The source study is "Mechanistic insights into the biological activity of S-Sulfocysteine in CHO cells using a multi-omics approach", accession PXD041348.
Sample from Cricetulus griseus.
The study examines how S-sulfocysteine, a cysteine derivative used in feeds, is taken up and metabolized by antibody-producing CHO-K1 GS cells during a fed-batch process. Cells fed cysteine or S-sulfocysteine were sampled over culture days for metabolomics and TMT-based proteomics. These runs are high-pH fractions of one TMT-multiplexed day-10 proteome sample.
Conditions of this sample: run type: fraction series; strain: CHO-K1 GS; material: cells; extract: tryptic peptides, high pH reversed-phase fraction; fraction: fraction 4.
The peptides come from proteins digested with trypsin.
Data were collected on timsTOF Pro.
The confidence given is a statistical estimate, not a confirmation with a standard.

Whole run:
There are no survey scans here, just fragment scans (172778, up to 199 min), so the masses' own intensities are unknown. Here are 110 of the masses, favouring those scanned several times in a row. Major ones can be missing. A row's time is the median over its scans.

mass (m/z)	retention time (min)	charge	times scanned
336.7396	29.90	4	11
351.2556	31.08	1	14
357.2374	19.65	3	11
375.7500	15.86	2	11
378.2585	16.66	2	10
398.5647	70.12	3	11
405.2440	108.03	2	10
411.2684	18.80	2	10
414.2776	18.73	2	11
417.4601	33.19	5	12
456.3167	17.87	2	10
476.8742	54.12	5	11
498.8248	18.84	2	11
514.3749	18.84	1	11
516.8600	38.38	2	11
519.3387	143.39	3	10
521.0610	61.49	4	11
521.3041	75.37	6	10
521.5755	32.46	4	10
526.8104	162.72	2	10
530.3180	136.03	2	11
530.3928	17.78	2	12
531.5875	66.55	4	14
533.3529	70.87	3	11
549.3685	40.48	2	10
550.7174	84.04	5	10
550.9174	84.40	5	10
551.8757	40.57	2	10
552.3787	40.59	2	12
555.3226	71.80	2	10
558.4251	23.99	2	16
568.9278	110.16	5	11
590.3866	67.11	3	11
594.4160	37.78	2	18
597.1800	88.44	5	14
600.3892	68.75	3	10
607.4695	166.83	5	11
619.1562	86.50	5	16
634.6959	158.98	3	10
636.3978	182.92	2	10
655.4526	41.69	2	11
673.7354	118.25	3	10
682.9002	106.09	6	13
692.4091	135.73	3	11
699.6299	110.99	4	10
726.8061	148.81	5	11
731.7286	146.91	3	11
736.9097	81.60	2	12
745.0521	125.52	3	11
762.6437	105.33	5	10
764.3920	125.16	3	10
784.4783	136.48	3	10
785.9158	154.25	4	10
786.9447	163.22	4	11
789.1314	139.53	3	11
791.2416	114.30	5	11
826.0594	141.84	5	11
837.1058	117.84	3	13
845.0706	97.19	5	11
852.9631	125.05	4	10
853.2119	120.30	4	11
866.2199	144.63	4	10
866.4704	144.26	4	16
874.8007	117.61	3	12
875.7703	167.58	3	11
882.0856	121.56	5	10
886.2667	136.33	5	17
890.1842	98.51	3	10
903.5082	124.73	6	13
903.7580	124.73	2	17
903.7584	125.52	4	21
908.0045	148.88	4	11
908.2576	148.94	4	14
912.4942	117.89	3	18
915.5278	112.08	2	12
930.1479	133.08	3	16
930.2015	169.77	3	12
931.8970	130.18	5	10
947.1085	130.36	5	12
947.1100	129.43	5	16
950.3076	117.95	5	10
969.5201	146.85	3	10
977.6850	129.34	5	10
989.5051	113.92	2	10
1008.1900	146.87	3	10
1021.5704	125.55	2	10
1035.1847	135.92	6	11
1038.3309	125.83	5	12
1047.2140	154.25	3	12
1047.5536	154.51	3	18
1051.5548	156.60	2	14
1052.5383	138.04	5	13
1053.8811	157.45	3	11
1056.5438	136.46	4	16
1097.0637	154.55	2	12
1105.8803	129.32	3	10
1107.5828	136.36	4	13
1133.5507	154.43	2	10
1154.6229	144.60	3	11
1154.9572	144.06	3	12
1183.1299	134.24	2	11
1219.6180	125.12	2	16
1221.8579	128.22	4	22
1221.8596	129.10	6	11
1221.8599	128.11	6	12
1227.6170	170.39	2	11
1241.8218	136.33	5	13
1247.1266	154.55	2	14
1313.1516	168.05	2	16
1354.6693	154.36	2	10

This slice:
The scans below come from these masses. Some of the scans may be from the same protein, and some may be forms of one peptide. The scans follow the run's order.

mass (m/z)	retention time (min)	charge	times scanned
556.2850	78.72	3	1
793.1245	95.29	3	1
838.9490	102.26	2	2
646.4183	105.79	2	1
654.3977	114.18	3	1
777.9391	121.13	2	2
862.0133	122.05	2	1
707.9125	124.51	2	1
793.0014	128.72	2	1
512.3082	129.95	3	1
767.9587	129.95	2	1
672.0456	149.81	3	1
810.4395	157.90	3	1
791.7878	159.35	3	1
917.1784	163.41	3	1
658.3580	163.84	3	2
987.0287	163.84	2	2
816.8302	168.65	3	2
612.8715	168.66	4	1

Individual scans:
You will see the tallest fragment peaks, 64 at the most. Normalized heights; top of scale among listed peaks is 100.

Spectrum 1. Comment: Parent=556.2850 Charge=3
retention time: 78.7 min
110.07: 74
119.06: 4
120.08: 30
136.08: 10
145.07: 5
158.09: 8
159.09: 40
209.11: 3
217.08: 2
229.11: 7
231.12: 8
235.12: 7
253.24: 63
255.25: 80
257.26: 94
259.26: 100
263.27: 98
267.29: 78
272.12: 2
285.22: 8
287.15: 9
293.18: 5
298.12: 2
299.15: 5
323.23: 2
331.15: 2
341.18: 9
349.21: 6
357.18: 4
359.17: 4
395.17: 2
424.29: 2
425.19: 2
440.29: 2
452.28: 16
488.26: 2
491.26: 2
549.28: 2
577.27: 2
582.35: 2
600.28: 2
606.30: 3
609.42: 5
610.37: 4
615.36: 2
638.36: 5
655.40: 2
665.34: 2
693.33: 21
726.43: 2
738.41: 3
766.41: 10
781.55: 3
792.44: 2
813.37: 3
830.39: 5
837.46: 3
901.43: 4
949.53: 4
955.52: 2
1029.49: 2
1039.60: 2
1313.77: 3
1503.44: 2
Interpretation: [+304.2071]-FWQAHSGIC[+57.0215]TR
Probability: 99%
Could also be: nothing close
From: Target of rapamycin complex subunit LST8 (Mlst8, G3HBR5)
Fragment assignments: Imm-H at 110.07; Imm-F at 120.08; y1-NH3 at 158.09; Imm-W at 159.09; a1 at 424.29; b1 at 452.28; y4 at 549.28; y5 at 606.30; a2 at 610.37; b2 at 638.36; y6 at 693.33; b3 at 766.41; y7-NH3 at 813.37; y7 at 830.39; b4 at 837.46; y8 at 901.43; y9 at 1029.49

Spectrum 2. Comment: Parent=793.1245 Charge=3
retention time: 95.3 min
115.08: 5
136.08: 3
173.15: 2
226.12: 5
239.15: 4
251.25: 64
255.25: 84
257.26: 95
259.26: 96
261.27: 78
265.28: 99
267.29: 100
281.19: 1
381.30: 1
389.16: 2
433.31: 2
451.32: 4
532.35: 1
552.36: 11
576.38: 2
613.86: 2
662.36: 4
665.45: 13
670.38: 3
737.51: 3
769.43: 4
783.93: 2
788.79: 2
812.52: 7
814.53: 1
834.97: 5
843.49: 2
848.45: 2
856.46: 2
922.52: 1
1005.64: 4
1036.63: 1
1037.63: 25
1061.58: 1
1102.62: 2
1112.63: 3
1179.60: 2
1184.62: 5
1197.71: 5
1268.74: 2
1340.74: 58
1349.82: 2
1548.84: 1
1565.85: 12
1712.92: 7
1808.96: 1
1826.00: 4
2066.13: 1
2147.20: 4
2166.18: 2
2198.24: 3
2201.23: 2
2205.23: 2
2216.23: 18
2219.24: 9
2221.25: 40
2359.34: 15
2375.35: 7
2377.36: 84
Interpretation: [+304.2071]-K[+304.2071]GPNGYDPQFITK[+304.2071]
Probability: 99%
Could also be: nothing close
From: RNA helicase (Mov10, A0A8C2LZL3)
Fragment assignments: Imm-Y at 136.08; y1 at 451.32; y2 at 552.36; b7-NH3++ at 662.36; y3 at 665.45; b1 at 737.51; y4 at 812.52; b10-NH3++ at 848.45; y6 at 1037.63; b7 at 1340.74; b9 at 1565.85; b10 at 1712.92; b11-NH3 at 1808.96; b11 at 1826.00; parent at 2377.36

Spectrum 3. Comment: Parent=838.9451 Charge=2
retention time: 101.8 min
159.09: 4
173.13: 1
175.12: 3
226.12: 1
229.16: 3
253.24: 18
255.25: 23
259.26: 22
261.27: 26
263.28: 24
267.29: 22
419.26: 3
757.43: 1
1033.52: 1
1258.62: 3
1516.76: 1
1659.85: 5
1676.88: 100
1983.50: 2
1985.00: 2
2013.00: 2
Interpretation: [+304.2071]-NPQLC[+57.0215]AWQSLR
Probability: 90%
Could also be: nothing close
From: Metalloproteinase inhibitor 1 (Timp1, G3IBH0)
Fragment assignments: Imm-W at 159.09; y1 at 175.12; b1 at 419.26; y8 at 1033.52; y10 at 1258.62; parent at 1676.88

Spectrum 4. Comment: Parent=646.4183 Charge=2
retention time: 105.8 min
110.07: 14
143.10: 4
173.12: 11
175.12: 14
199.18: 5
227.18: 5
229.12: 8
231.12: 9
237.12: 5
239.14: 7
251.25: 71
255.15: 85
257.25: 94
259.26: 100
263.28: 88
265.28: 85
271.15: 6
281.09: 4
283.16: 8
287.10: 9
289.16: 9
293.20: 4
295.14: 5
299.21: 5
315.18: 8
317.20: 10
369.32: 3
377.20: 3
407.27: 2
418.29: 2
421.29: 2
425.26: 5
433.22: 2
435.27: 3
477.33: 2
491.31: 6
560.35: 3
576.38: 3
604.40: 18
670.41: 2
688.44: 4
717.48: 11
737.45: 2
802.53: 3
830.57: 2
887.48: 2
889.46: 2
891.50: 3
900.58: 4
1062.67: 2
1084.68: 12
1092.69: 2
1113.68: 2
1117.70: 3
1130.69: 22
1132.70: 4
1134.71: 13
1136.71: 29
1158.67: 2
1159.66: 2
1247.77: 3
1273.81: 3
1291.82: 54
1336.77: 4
Interpretation: [+304.2071]-SVILISTVR
Probability: 90%
Could also be: nothing close
From: RNA helicase (Mov10, A0A8C2LZL3)
Fragment assignments: y1 at 175.12; b2 at 491.31; b3 at 604.40; y6 at 688.44; b4 at 717.48; b5 at 830.57; y8 at 900.58; b8 at 1117.70; parent at 1291.82

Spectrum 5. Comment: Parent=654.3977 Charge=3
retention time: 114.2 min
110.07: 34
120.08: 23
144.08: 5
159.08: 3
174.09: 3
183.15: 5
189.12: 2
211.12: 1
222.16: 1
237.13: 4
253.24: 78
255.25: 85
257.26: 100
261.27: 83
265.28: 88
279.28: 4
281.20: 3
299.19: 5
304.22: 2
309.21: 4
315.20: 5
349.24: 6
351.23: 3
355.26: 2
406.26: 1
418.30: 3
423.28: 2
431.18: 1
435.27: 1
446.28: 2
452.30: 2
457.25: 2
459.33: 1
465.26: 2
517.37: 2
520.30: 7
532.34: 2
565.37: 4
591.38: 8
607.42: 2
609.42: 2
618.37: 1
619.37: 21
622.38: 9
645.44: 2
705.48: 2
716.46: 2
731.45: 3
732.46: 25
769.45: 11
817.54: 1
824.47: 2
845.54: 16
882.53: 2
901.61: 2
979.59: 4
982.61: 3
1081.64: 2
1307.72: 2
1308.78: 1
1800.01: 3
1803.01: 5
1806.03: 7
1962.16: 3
Interpretation: [+304.2071]-TGGVLLHPIFGGGK[+304.2071]
Probability: 99%
Could also be: nothing close
From: Transcription initiation factor TFIID subunit 2 (LOC113830752, A0A9J7JYI6)
Fragment assignments: Imm-H at 110.07; Imm-F at 120.08; b1 at 406.26; b3 at 520.30; a4 at 591.38; b4 at 619.37; y4 at 622.38; b5 at 732.46; y5 at 769.45; a6 at 817.54; b6 at 845.54; y6 at 882.53; y7 at 979.59; b7 at 982.61

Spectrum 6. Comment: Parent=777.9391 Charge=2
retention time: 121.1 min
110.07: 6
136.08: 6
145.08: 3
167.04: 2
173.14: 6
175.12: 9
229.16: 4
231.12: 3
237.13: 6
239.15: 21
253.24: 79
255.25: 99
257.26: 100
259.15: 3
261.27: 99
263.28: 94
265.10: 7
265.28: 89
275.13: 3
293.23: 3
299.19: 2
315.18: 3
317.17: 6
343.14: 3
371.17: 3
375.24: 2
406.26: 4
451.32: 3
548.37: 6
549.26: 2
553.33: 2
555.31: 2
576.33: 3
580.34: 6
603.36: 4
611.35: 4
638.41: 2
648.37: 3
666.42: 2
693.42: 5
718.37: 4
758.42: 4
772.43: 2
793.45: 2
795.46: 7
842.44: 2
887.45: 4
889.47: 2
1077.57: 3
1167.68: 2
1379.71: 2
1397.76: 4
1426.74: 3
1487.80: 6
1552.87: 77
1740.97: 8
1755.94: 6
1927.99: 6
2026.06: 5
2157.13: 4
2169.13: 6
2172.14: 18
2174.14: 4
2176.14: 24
Interpretation: [+304.2071]-TFLEFC[+57.0215]K[+304.2071] isolated at M+2
Probability: 75%
Could also be: nothing close
From: RNA helicase (Mov10, A0A8C2LZL3), if the peptide is right
Fragment assignments: b1 at 406.26; y1 at 451.32; b2 at 553.33; y2 at 611.35; b3 at 666.42; y3 at 758.42; b4 at 795.46; y4 at 887.45; parent at 1552.87

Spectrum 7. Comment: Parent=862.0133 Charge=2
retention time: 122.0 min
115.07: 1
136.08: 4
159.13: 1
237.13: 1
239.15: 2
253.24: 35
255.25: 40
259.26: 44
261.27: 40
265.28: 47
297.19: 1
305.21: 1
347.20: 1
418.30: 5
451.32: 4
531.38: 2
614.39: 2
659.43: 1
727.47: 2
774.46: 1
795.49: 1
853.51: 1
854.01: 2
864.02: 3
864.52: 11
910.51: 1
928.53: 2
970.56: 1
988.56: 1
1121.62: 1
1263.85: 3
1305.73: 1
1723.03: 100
Interpretation: [+304.2071]-LLTYNSLYK[+304.2071]
Probability: 90%
Could also be: nothing close
From: RNA helicase (Mov10, A0A8C2LZL3)
Fragment assignments: Imm-Y at 136.08; whole tag at 305.21; b1 at 418.30; y1 at 451.32; b2 at 531.38; y2 at 614.39; y3 at 727.47; b4 at 795.49; parent-NH3++ at 853.51; parent-NH3++ M+1 at 854.01; y5 at 928.53; y8 at 1305.73; parent at 1723.03

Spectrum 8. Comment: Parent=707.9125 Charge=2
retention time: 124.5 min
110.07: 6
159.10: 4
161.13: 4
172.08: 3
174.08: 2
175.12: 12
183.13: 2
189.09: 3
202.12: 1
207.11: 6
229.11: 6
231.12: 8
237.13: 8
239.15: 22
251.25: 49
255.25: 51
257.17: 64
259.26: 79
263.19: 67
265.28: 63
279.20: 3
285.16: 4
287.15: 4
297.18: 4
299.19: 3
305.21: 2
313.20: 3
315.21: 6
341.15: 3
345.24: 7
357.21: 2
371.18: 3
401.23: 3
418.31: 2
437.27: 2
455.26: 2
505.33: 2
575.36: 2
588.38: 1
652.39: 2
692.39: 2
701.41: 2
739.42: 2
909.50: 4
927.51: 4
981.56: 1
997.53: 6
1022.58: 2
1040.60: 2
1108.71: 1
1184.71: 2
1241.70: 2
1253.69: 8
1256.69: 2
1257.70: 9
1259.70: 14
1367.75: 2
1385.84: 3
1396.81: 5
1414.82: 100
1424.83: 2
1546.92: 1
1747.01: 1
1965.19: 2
Interpretation: [+304.2071]-LSFSTSLLSR
Probability: 90%
Could also be: nothing close
From: RNA helicase (Mov10, A0A8C2LZL3)
Fragment assignments: y1 at 175.12; whole tag at 305.21; b1 at 418.31; b2 at 505.33; y5 at 575.36; b3 at 652.39; b4 at 739.42; b6-H2O at 909.50; b6 at 927.51; y9 at 997.53; b7-H2O at 1022.58; b7 at 1040.60; parent at 1414.82

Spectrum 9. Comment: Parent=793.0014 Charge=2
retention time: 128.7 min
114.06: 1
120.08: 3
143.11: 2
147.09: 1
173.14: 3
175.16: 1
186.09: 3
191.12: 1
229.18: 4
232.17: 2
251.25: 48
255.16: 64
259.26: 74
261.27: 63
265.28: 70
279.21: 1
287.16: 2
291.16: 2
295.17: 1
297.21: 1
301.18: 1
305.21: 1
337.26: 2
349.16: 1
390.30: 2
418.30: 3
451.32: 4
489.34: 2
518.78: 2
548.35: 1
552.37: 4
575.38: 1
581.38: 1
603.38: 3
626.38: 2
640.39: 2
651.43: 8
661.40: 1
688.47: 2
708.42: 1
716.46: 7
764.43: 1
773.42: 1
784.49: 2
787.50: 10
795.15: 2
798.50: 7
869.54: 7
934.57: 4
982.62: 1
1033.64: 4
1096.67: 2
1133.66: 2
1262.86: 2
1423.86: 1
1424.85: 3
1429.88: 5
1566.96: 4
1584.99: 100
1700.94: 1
Interpretation: [+304.2071]-IANLAFVTK[+304.2071]
Probability: 90%
Could also be: nothing close
From: RNA helicase (Mov10, A0A8C2LZL3)
Fragment assignments: Imm-F at 120.08; whole tag at 305.21; a1 at 390.30; b1 at 418.30; y1 at 451.32; b2 at 489.34; y2 at 552.37; a3 at 575.38; b3 at 603.38; y3 at 651.43; a4 at 688.47; b4 at 716.46; parent-NH3++ at 784.49; b5 at 787.50; y4 at 798.50; y5 at 869.54; b6 at 934.57; y6 at 982.62; b7 at 1033.64; y7 at 1096.67; parent at 1584.99

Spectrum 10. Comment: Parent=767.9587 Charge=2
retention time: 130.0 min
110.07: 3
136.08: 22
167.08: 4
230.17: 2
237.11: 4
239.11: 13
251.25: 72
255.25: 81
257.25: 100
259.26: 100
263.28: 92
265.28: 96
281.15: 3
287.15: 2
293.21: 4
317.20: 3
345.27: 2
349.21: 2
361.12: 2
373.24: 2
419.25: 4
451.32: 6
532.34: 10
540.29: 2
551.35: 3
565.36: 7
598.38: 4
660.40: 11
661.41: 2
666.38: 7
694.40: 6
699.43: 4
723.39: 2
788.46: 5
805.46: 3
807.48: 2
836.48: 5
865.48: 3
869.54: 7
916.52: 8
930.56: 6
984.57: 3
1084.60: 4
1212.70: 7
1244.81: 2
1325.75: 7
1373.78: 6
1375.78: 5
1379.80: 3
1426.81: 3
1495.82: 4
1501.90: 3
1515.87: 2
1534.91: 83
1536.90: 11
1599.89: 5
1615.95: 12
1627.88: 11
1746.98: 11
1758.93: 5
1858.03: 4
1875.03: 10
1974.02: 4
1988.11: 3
Interpretation: [+304.2071]-FVDGLTFK[+304.2071]
Probability: 90%
Could also be: nothing close
From: RNA helicase (Mov10, A0A8C2LZL3)
Fragment assignments: y1 at 451.32; b2 at 551.35; y2 at 598.38; b3 at 666.38; y3 at 699.43; b4 at 723.39; b5 at 836.48; y5 at 869.54; y6 at 984.57; b7 at 1084.60; parent at 1534.91
Likely also present: [+304.2071]-NLQQQYLQMNQEVTNLRPLK[+304.2071]/4 at m/z 767.43, with b2 at 532.34; b3 at 660.40; b4 at 788.46; b5 at 916.52; y10 at 1501.90; y11 at 1615.95; y12 at 1746.98; y13 at 1875.03; y14 at 1988.11

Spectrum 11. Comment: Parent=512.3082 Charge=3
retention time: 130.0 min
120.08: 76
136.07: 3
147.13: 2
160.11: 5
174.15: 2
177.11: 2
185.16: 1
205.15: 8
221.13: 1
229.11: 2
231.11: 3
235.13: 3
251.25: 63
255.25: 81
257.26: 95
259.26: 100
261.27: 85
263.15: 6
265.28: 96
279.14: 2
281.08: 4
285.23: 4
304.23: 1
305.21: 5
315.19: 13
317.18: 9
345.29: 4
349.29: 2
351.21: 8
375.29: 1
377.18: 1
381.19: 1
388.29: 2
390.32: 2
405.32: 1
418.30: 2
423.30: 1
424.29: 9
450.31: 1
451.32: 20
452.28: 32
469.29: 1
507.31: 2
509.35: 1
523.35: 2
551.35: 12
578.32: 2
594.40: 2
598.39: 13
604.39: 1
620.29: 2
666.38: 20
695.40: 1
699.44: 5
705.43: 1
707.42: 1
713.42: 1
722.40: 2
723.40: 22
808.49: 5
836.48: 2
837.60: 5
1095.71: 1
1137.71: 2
Same neutral mass as scan 10, at another charge and at about the same time. The peaks in common include scan 10's b2, b3, b4, b5, y1 and y2.
Interpretation: [+304.2071]-FVDGLTFK[+304.2071]
Probability: 99%
Could also be: nothing close
From: RNA helicase (Mov10, A0A8C2LZL3)
Fragment assignments: Imm-F at 120.08; whole tag at 305.21; a1 at 424.29; y1 at 451.32; b1 at 452.28; a2 at 523.35; b2 at 551.35; y2 at 598.39; b3 at 666.38; b4 at 723.40; a5 at 808.49; b5 at 836.48

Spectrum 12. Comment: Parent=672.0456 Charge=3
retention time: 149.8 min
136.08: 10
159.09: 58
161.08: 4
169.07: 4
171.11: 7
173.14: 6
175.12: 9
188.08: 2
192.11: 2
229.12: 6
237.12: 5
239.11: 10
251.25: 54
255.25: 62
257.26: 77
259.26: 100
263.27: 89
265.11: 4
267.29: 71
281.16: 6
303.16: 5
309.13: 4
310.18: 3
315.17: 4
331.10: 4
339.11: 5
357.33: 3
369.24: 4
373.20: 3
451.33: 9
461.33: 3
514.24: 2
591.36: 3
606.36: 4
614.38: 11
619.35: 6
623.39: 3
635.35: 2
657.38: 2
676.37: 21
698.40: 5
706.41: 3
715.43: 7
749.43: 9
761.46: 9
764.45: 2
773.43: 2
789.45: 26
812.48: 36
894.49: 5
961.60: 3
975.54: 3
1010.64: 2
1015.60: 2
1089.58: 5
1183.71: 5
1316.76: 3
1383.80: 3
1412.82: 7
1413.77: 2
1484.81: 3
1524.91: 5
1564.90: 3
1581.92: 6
Interpretation: [+304.2071]-WQGLWNIPTYK[+304.2071]
Probability: 90%
Could also be: nothing close
From: Phosphatidylserine synthase 2 (PTDSS2, O08888)
Fragment assignments: Imm-Y at 136.08; Imm-W at 159.09; y1 at 451.33; a2 at 591.36; y2 at 614.38; b2 at 619.35; b3 at 676.37; y9++ at 698.40; y3 at 715.43; a4 at 761.46; b4 at 789.45; y4 at 812.48; b5 at 975.54; b6 at 1089.58

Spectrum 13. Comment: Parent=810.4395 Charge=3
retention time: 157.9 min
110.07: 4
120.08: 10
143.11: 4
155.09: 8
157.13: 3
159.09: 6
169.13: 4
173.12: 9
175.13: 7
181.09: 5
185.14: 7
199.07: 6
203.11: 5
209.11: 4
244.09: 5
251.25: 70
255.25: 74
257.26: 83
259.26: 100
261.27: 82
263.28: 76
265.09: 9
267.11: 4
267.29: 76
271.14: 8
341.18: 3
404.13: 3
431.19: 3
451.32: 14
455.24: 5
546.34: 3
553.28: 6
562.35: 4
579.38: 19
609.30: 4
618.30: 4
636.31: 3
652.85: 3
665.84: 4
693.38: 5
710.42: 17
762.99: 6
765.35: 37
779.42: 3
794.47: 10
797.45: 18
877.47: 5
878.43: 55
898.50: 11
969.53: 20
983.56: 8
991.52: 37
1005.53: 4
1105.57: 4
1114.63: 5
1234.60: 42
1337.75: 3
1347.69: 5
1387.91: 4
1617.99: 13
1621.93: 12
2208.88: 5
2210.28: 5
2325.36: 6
Interpretation: [+304.2071]-GNC[+57.0215]EIINELLATSMQK[+304.2071]
Probability: 99%
Could also be: nothing close
From: SHC SH2 domain-binding protein 1 (Shcbp1, G3I3N1)
Fragment assignments: y1 at 451.32; y2-NH3 at 562.35; y2 at 579.38; b3-H2O at 618.30; b3 at 636.31; y3 at 710.42; b4 at 765.35; y4 at 797.45; b5 at 878.43; y5 at 898.50; y6 at 969.53; b6 at 991.52; b7 at 1105.57; b8 at 1234.60; b9 at 1347.69

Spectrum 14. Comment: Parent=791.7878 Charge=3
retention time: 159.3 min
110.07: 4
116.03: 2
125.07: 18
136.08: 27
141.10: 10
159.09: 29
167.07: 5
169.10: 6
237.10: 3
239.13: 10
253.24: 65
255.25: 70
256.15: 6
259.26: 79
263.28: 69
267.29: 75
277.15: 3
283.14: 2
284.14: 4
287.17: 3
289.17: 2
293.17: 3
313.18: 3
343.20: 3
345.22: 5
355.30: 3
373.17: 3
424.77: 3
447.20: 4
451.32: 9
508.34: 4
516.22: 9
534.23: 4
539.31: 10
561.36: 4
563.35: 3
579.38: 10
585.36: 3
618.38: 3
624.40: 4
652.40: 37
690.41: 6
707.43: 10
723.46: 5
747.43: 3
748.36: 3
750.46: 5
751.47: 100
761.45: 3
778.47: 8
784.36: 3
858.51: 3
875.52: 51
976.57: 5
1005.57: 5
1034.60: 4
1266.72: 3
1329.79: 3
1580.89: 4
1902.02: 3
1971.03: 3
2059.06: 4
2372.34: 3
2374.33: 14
Interpretation: [+304.2071]-SFLVPWYSLTPAQQK[+304.2071]
Probability: 99%
Could also be: nothing close
From: Metalloproteinase inhibitor 1 (Timp1, G3IBH0)
Fragment assignments: Imm-Y at 136.08; Imm-W at 159.09; internal PWY at 447.20; y1 at 451.32; internal PWYS at 534.23; b2 at 539.31; y2 at 579.38; a3 at 624.40; b3 at 652.40; y3-NH3 at 690.41; y3 at 707.43; internal PWYSLT at 748.36; b4 at 751.47; y4-NH3 at 761.45; y4 at 778.47; y5 at 875.52; y6 at 976.57; b6 at 1034.60

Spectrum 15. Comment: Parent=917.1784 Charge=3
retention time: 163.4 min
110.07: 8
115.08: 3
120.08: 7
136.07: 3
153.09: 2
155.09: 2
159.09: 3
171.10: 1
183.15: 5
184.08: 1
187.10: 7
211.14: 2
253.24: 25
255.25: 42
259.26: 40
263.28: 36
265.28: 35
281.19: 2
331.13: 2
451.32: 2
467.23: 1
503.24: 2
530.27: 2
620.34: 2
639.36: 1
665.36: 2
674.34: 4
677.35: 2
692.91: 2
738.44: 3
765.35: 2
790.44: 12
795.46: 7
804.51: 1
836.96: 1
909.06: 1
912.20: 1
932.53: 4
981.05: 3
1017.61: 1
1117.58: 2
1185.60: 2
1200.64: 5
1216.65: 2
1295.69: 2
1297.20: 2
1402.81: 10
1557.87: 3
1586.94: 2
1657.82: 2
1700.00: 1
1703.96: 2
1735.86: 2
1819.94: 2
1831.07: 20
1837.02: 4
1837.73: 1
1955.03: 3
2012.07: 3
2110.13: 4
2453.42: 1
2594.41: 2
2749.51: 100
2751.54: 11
Interpretation: [+304.2071]-WEGLPQQGFPIIFHGVMGK[+304.2071]
Probability: 90%
Could also be: nothing close
From: RNA helicase (Mov10, A0A8C2LZL3)
Fragment assignments: Imm-H at 110.07; Imm-F at 120.08; Imm-W at 159.09; y1 at 451.32; b2 at 620.34; b3 at 677.35; y4 at 738.44; b4 at 790.44; y5 at 795.46; y6 at 932.53; b8 at 1200.64; y10 at 1402.81; b14 at 1955.03; b15 at 2012.07; parent at 2749.51

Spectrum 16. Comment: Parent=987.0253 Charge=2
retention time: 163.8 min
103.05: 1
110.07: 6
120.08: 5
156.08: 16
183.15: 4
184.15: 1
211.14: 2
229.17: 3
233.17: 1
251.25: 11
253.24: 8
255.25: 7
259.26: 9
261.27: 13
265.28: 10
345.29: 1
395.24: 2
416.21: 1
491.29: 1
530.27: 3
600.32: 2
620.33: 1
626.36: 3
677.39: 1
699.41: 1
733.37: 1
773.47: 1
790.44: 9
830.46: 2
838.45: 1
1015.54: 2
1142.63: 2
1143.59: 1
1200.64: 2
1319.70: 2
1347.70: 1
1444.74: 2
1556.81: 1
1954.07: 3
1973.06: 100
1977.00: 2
Relative to scan 15, this peptide measures about 776.48 Da lighter. Recurring here: scan 15's b2, b4 and b8.
Interpretation: [+304.2071]-WEGLPQQGFPIIFH
Probability: 90%
Could also be: nothing close
From: RNA helicase (Mov10, A0A8C2LZL3)
Fragment assignments: Imm-H at 110.07; Imm-F at 120.08; y1 at 156.08; b1 at 491.29; b2 at 620.33; y5 at 626.36; y13-NH3++ at 733.37; b4 at 790.44; y7 at 830.46; b6 at 1015.54; b7 at 1143.59; b8 at 1200.64; a9 at 1319.70; b9 at 1347.70; b10 at 1444.74; parent at 1973.06

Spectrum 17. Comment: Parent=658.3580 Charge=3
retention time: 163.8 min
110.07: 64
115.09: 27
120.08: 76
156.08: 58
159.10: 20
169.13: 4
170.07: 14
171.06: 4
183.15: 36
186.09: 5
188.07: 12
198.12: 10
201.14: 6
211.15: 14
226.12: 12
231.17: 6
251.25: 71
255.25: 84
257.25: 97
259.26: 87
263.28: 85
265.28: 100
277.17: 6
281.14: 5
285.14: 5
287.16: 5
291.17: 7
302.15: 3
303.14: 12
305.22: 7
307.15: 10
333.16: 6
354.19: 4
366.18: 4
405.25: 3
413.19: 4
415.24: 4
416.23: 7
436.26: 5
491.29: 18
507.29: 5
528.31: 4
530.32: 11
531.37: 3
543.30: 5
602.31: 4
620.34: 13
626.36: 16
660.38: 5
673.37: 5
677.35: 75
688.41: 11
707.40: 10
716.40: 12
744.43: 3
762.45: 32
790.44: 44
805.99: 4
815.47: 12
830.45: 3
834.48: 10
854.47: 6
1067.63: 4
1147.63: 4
Same neutral mass as scan 16, at another charge and at about the same time. Recurring here: that scan's b1, b2, b4, y1, y5 and y7.
Interpretation: [+304.2071]-WEGLPQQGFPIIFH
Probability: 99%
Could also be: nothing close
From: RNA helicase (Mov10, A0A8C2LZL3)
Fragment assignments: Imm-H at 110.07; Imm-F at 120.08; y1 at 156.08; internal GFP at 302.15; y2 at 303.14; internal QGF at 333.16; y3 at 416.23; b1 at 491.29; b2 at 620.34; y5 at 626.36; b3 at 677.35; a4 at 762.45; b4 at 790.44; y7 at 830.45

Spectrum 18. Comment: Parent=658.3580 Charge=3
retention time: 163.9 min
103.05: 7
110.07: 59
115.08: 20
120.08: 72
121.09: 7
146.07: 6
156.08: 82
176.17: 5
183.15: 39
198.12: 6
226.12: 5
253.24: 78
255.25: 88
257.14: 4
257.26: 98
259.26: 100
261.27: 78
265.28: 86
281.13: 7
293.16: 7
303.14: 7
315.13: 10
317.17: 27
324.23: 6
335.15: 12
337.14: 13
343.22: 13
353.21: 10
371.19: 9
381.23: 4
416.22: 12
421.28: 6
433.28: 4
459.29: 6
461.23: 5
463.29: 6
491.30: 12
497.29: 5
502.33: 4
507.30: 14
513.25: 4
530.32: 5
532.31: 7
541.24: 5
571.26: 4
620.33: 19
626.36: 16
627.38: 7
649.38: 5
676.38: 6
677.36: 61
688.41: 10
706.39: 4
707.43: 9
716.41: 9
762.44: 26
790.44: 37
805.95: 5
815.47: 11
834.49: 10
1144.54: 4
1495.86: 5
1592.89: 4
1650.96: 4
The same precursor as scan 17 and at about the same time. Recurring here: scan 17's b1, b2, b3, b4, y1, y2, y3 and y5.
Interpretation: [+304.2071]-WEGLPQQGFPIIFH
Probability: 99%
Could also be: nothing close
From: RNA helicase (Mov10, A0A8C2LZL3)
Fragment assignments: Imm-H at 110.07; Imm-F at 120.08; Imm-F M+1 at 121.09; y1 at 156.08; y2 at 303.14; y3 at 416.22; a1 at 463.29; b1 at 491.30; b2 at 620.33; y5 at 626.36; b3 at 677.36; a4 at 762.44; b4 at 790.44

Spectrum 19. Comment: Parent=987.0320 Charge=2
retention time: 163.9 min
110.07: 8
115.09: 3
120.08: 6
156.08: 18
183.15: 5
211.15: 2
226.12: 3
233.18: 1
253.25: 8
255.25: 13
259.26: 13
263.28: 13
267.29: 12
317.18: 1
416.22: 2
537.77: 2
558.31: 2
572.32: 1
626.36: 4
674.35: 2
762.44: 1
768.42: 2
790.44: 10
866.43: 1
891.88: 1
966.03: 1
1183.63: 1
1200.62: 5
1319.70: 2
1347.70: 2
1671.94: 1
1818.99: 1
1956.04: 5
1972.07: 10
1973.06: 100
Same neutral mass as scan 17, in a different charge state and at about the same time. Recurring here: scan 17's b4, y1, y3 and y5.
Interpretation: [+304.2071]-WEGLPQQGFPIIFH
Probability: 85%
Could also be: nothing close
From: RNA helicase (Mov10, A0A8C2LZL3)
Fragment assignments: Imm-H at 110.07; Imm-F at 120.08; y1 at 156.08; y3 at 416.22; y5 at 626.36; a4 at 762.44; b4 at 790.44; y10 at 1183.63; b8 at 1200.62; a9 at 1319.70; b9 at 1347.70; parent at 1973.06

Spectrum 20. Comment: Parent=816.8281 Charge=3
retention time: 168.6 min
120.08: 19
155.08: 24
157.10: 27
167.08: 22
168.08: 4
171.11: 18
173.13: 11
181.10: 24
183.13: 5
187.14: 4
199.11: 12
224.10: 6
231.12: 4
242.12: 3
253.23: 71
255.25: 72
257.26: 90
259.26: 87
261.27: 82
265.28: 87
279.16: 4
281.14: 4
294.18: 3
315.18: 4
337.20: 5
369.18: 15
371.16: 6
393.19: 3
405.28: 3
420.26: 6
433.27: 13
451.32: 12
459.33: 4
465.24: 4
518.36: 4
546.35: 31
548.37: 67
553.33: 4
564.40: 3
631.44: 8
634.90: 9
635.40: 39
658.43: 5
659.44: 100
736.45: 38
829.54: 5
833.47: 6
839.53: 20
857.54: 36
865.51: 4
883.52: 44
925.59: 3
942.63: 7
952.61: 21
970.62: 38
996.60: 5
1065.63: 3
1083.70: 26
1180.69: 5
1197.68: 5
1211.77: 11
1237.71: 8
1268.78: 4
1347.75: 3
Interpretation: [+304.2071]-QLLPTLLQGPSIFTSPK[+304.2071]
Probability: 99%
Could also be: nothing close
From: RNA helicase (Mov10, A0A8C2LZL3)
Fragment assignments: Imm-F at 120.08; b1 at 433.27; y1 at 451.32; a2 at 518.36; b2 at 546.35; y2 at 548.37; internal PTLLQ at 553.33; a3 at 631.44; y3 at 635.40; b3 at 659.44; y4 at 736.45; b5-H2O at 839.53; b5 at 857.54; y5-H2O at 865.51; y5 at 883.52; a6 at 942.63; b6-H2O at 952.61; b6 at 970.62; y6 at 996.60; y7-H2O at 1065.63; b7 at 1083.70; y8 at 1180.69; b8 at 1211.77; y9 at 1237.71; b9 at 1268.78; y10-H2O at 1347.75

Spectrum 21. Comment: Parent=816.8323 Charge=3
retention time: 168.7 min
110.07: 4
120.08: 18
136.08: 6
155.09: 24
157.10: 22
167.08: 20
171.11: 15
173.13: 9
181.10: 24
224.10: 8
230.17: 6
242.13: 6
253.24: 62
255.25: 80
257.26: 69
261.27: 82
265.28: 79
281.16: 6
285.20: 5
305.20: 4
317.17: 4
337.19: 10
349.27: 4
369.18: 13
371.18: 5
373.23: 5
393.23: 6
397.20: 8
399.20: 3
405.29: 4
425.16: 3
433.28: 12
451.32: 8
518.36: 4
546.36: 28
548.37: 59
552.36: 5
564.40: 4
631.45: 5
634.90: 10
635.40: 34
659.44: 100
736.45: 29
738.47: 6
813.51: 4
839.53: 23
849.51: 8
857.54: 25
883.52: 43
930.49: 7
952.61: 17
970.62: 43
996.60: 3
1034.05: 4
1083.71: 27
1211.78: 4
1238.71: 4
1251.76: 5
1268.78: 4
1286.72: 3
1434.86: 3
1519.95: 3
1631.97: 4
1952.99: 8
The same precursor as scan 20 and at about the same time. Recurring here: scan 20's b8, b9, y1, y2, y3, y4, y5 and y6.
Interpretation: [+304.2071]-QLLPTLLQGPSIFTSPK[+304.2071]
Probability: 99%
Could also be: nothing close
From: RNA helicase (Mov10, A0A8C2LZL3)
Fragment assignments: Imm-F at 120.08; y1 at 451.32; a2 at 518.36; b2 at 546.36; y2 at 548.37; a3 at 631.45; y3 at 635.40; b3 at 659.44; y4 at 736.45; b5-H2O at 839.53; b5 at 857.54; y5 at 883.52; b6-H2O at 952.61; b6 at 970.62; y6 at 996.60; b7 at 1083.71; b8 at 1211.78; b9-NH3 at 1251.76; b9 at 1268.78; b11-H2O at 1434.86

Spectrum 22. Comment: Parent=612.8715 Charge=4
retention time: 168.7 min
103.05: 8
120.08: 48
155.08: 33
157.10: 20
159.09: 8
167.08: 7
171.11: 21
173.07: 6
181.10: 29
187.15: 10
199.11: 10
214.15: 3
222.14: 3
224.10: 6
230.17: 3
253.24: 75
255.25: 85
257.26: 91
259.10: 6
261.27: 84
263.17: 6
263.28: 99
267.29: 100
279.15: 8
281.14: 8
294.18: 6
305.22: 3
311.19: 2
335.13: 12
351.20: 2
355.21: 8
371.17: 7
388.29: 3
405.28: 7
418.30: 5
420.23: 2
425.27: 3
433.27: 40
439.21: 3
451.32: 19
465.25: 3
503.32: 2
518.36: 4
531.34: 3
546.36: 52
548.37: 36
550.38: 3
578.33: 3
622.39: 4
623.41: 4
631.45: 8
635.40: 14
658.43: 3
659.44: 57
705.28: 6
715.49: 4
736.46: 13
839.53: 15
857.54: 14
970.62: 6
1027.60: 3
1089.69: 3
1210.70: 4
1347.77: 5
The same neutral mass as scan 20, at another charge and at about the same time. Recurring here: scan 20's b2, b3, b5, b6, y1, y2, y3 and y4.
Interpretation: [+304.2071]-QLLPTLLQGPSIFTSPK[+304.2071]
Probability: 99%
Could also be: nothing close
From: RNA helicase (Mov10, A0A8C2LZL3)
Fragment assignments: Imm-F at 120.08; whole tag at 305.22; a1 at 405.28; internal LLPT at 425.27; b1 at 433.27; y1 at 451.32; a2 at 518.36; y2-NH3 at 531.34; b2 at 546.36; y2 at 548.37; a3 at 631.45; y3 at 635.40; b3 at 659.44; y4 at 736.46; b5-H2O at 839.53; b5 at 857.54; b6 at 970.62; y10-H2O at 1347.77

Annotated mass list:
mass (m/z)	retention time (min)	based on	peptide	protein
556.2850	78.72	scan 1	[+304.2071]-FWQAHSGIC[+57.0215]TR	Mlst8
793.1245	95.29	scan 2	[+304.2071]-K[+304.2071]GPNGYDPQFITK[+304.2071]	Mov10
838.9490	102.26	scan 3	[+304.2071]-NPQLC[+57.0215]AWQSLR	Timp1
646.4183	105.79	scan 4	[+304.2071]-SVILISTVR	Mov10
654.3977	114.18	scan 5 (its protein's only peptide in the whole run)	[+304.2071]-TGGVLLHPIFGGGK[+304.2071]	Transcription initiation factor TFIID subunit 2 (A0A9J7JYI6) (rests on one peptide)
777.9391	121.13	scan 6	[+304.2071]-TFLEFC[+57.0215]K[+304.2071] isolated at M+2 (uncertain)	Mov10, if the peptide is right
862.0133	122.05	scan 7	[+304.2071]-LLTYNSLYK[+304.2071]	Mov10
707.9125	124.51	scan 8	[+304.2071]-LSFSTSLLSR	Mov10
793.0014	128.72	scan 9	[+304.2071]-IANLAFVTK[+304.2071]	Mov10
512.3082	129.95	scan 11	[+304.2071]-FVDGLTFK[+304.2071]	Mov10
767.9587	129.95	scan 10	[+304.2071]-FVDGLTFK[+304.2071]	Mov10
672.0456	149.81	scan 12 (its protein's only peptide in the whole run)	[+304.2071]-WQGLWNIPTYK[+304.2071]	PTDSS2 (rests on one peptide)
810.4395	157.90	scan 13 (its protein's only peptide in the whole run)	[+304.2071]-GNC[+57.0215]EIINELLATSMQK[+304.2071]	Shcbp1 (rests on one peptide)
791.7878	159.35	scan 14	[+304.2071]-SFLVPWYSLTPAQQK[+304.2071]	Timp1
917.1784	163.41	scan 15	[+304.2071]-WEGLPQQGFPIIFHGVMGK[+304.2071]	Mov10
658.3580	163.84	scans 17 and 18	[+304.2071]-WEGLPQQGFPIIFH	Mov10
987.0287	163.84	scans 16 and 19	[+304.2071]-WEGLPQQGFPIIFH	Mov10
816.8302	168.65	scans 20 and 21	[+304.2071]-QLLPTLLQGPSIFTSPK[+304.2071]	Mov10
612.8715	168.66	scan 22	[+304.2071]-QLLPTLLQGPSIFTSPK[+304.2071]	Mov10

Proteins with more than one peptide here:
- Scans 2, 4, 7, 8, 9, 10, 11, 15, 16, 17, 18, 19, 20, 21 and 22: 9 peptides of RNA helicase (Mov10, A0A8C2LZL3). These scans cover residues 63-71, 303-319, 428-445, 707-728, 767-785 and 875-883 of its 1004 residues. Scan 6 may belong here too.
- Scans 3 and 14: 2 peptides of Metalloproteinase inhibitor 1 (Timp1, G3IBH0). These scans cover residues 122-136 and 192-202 of its 203 residues.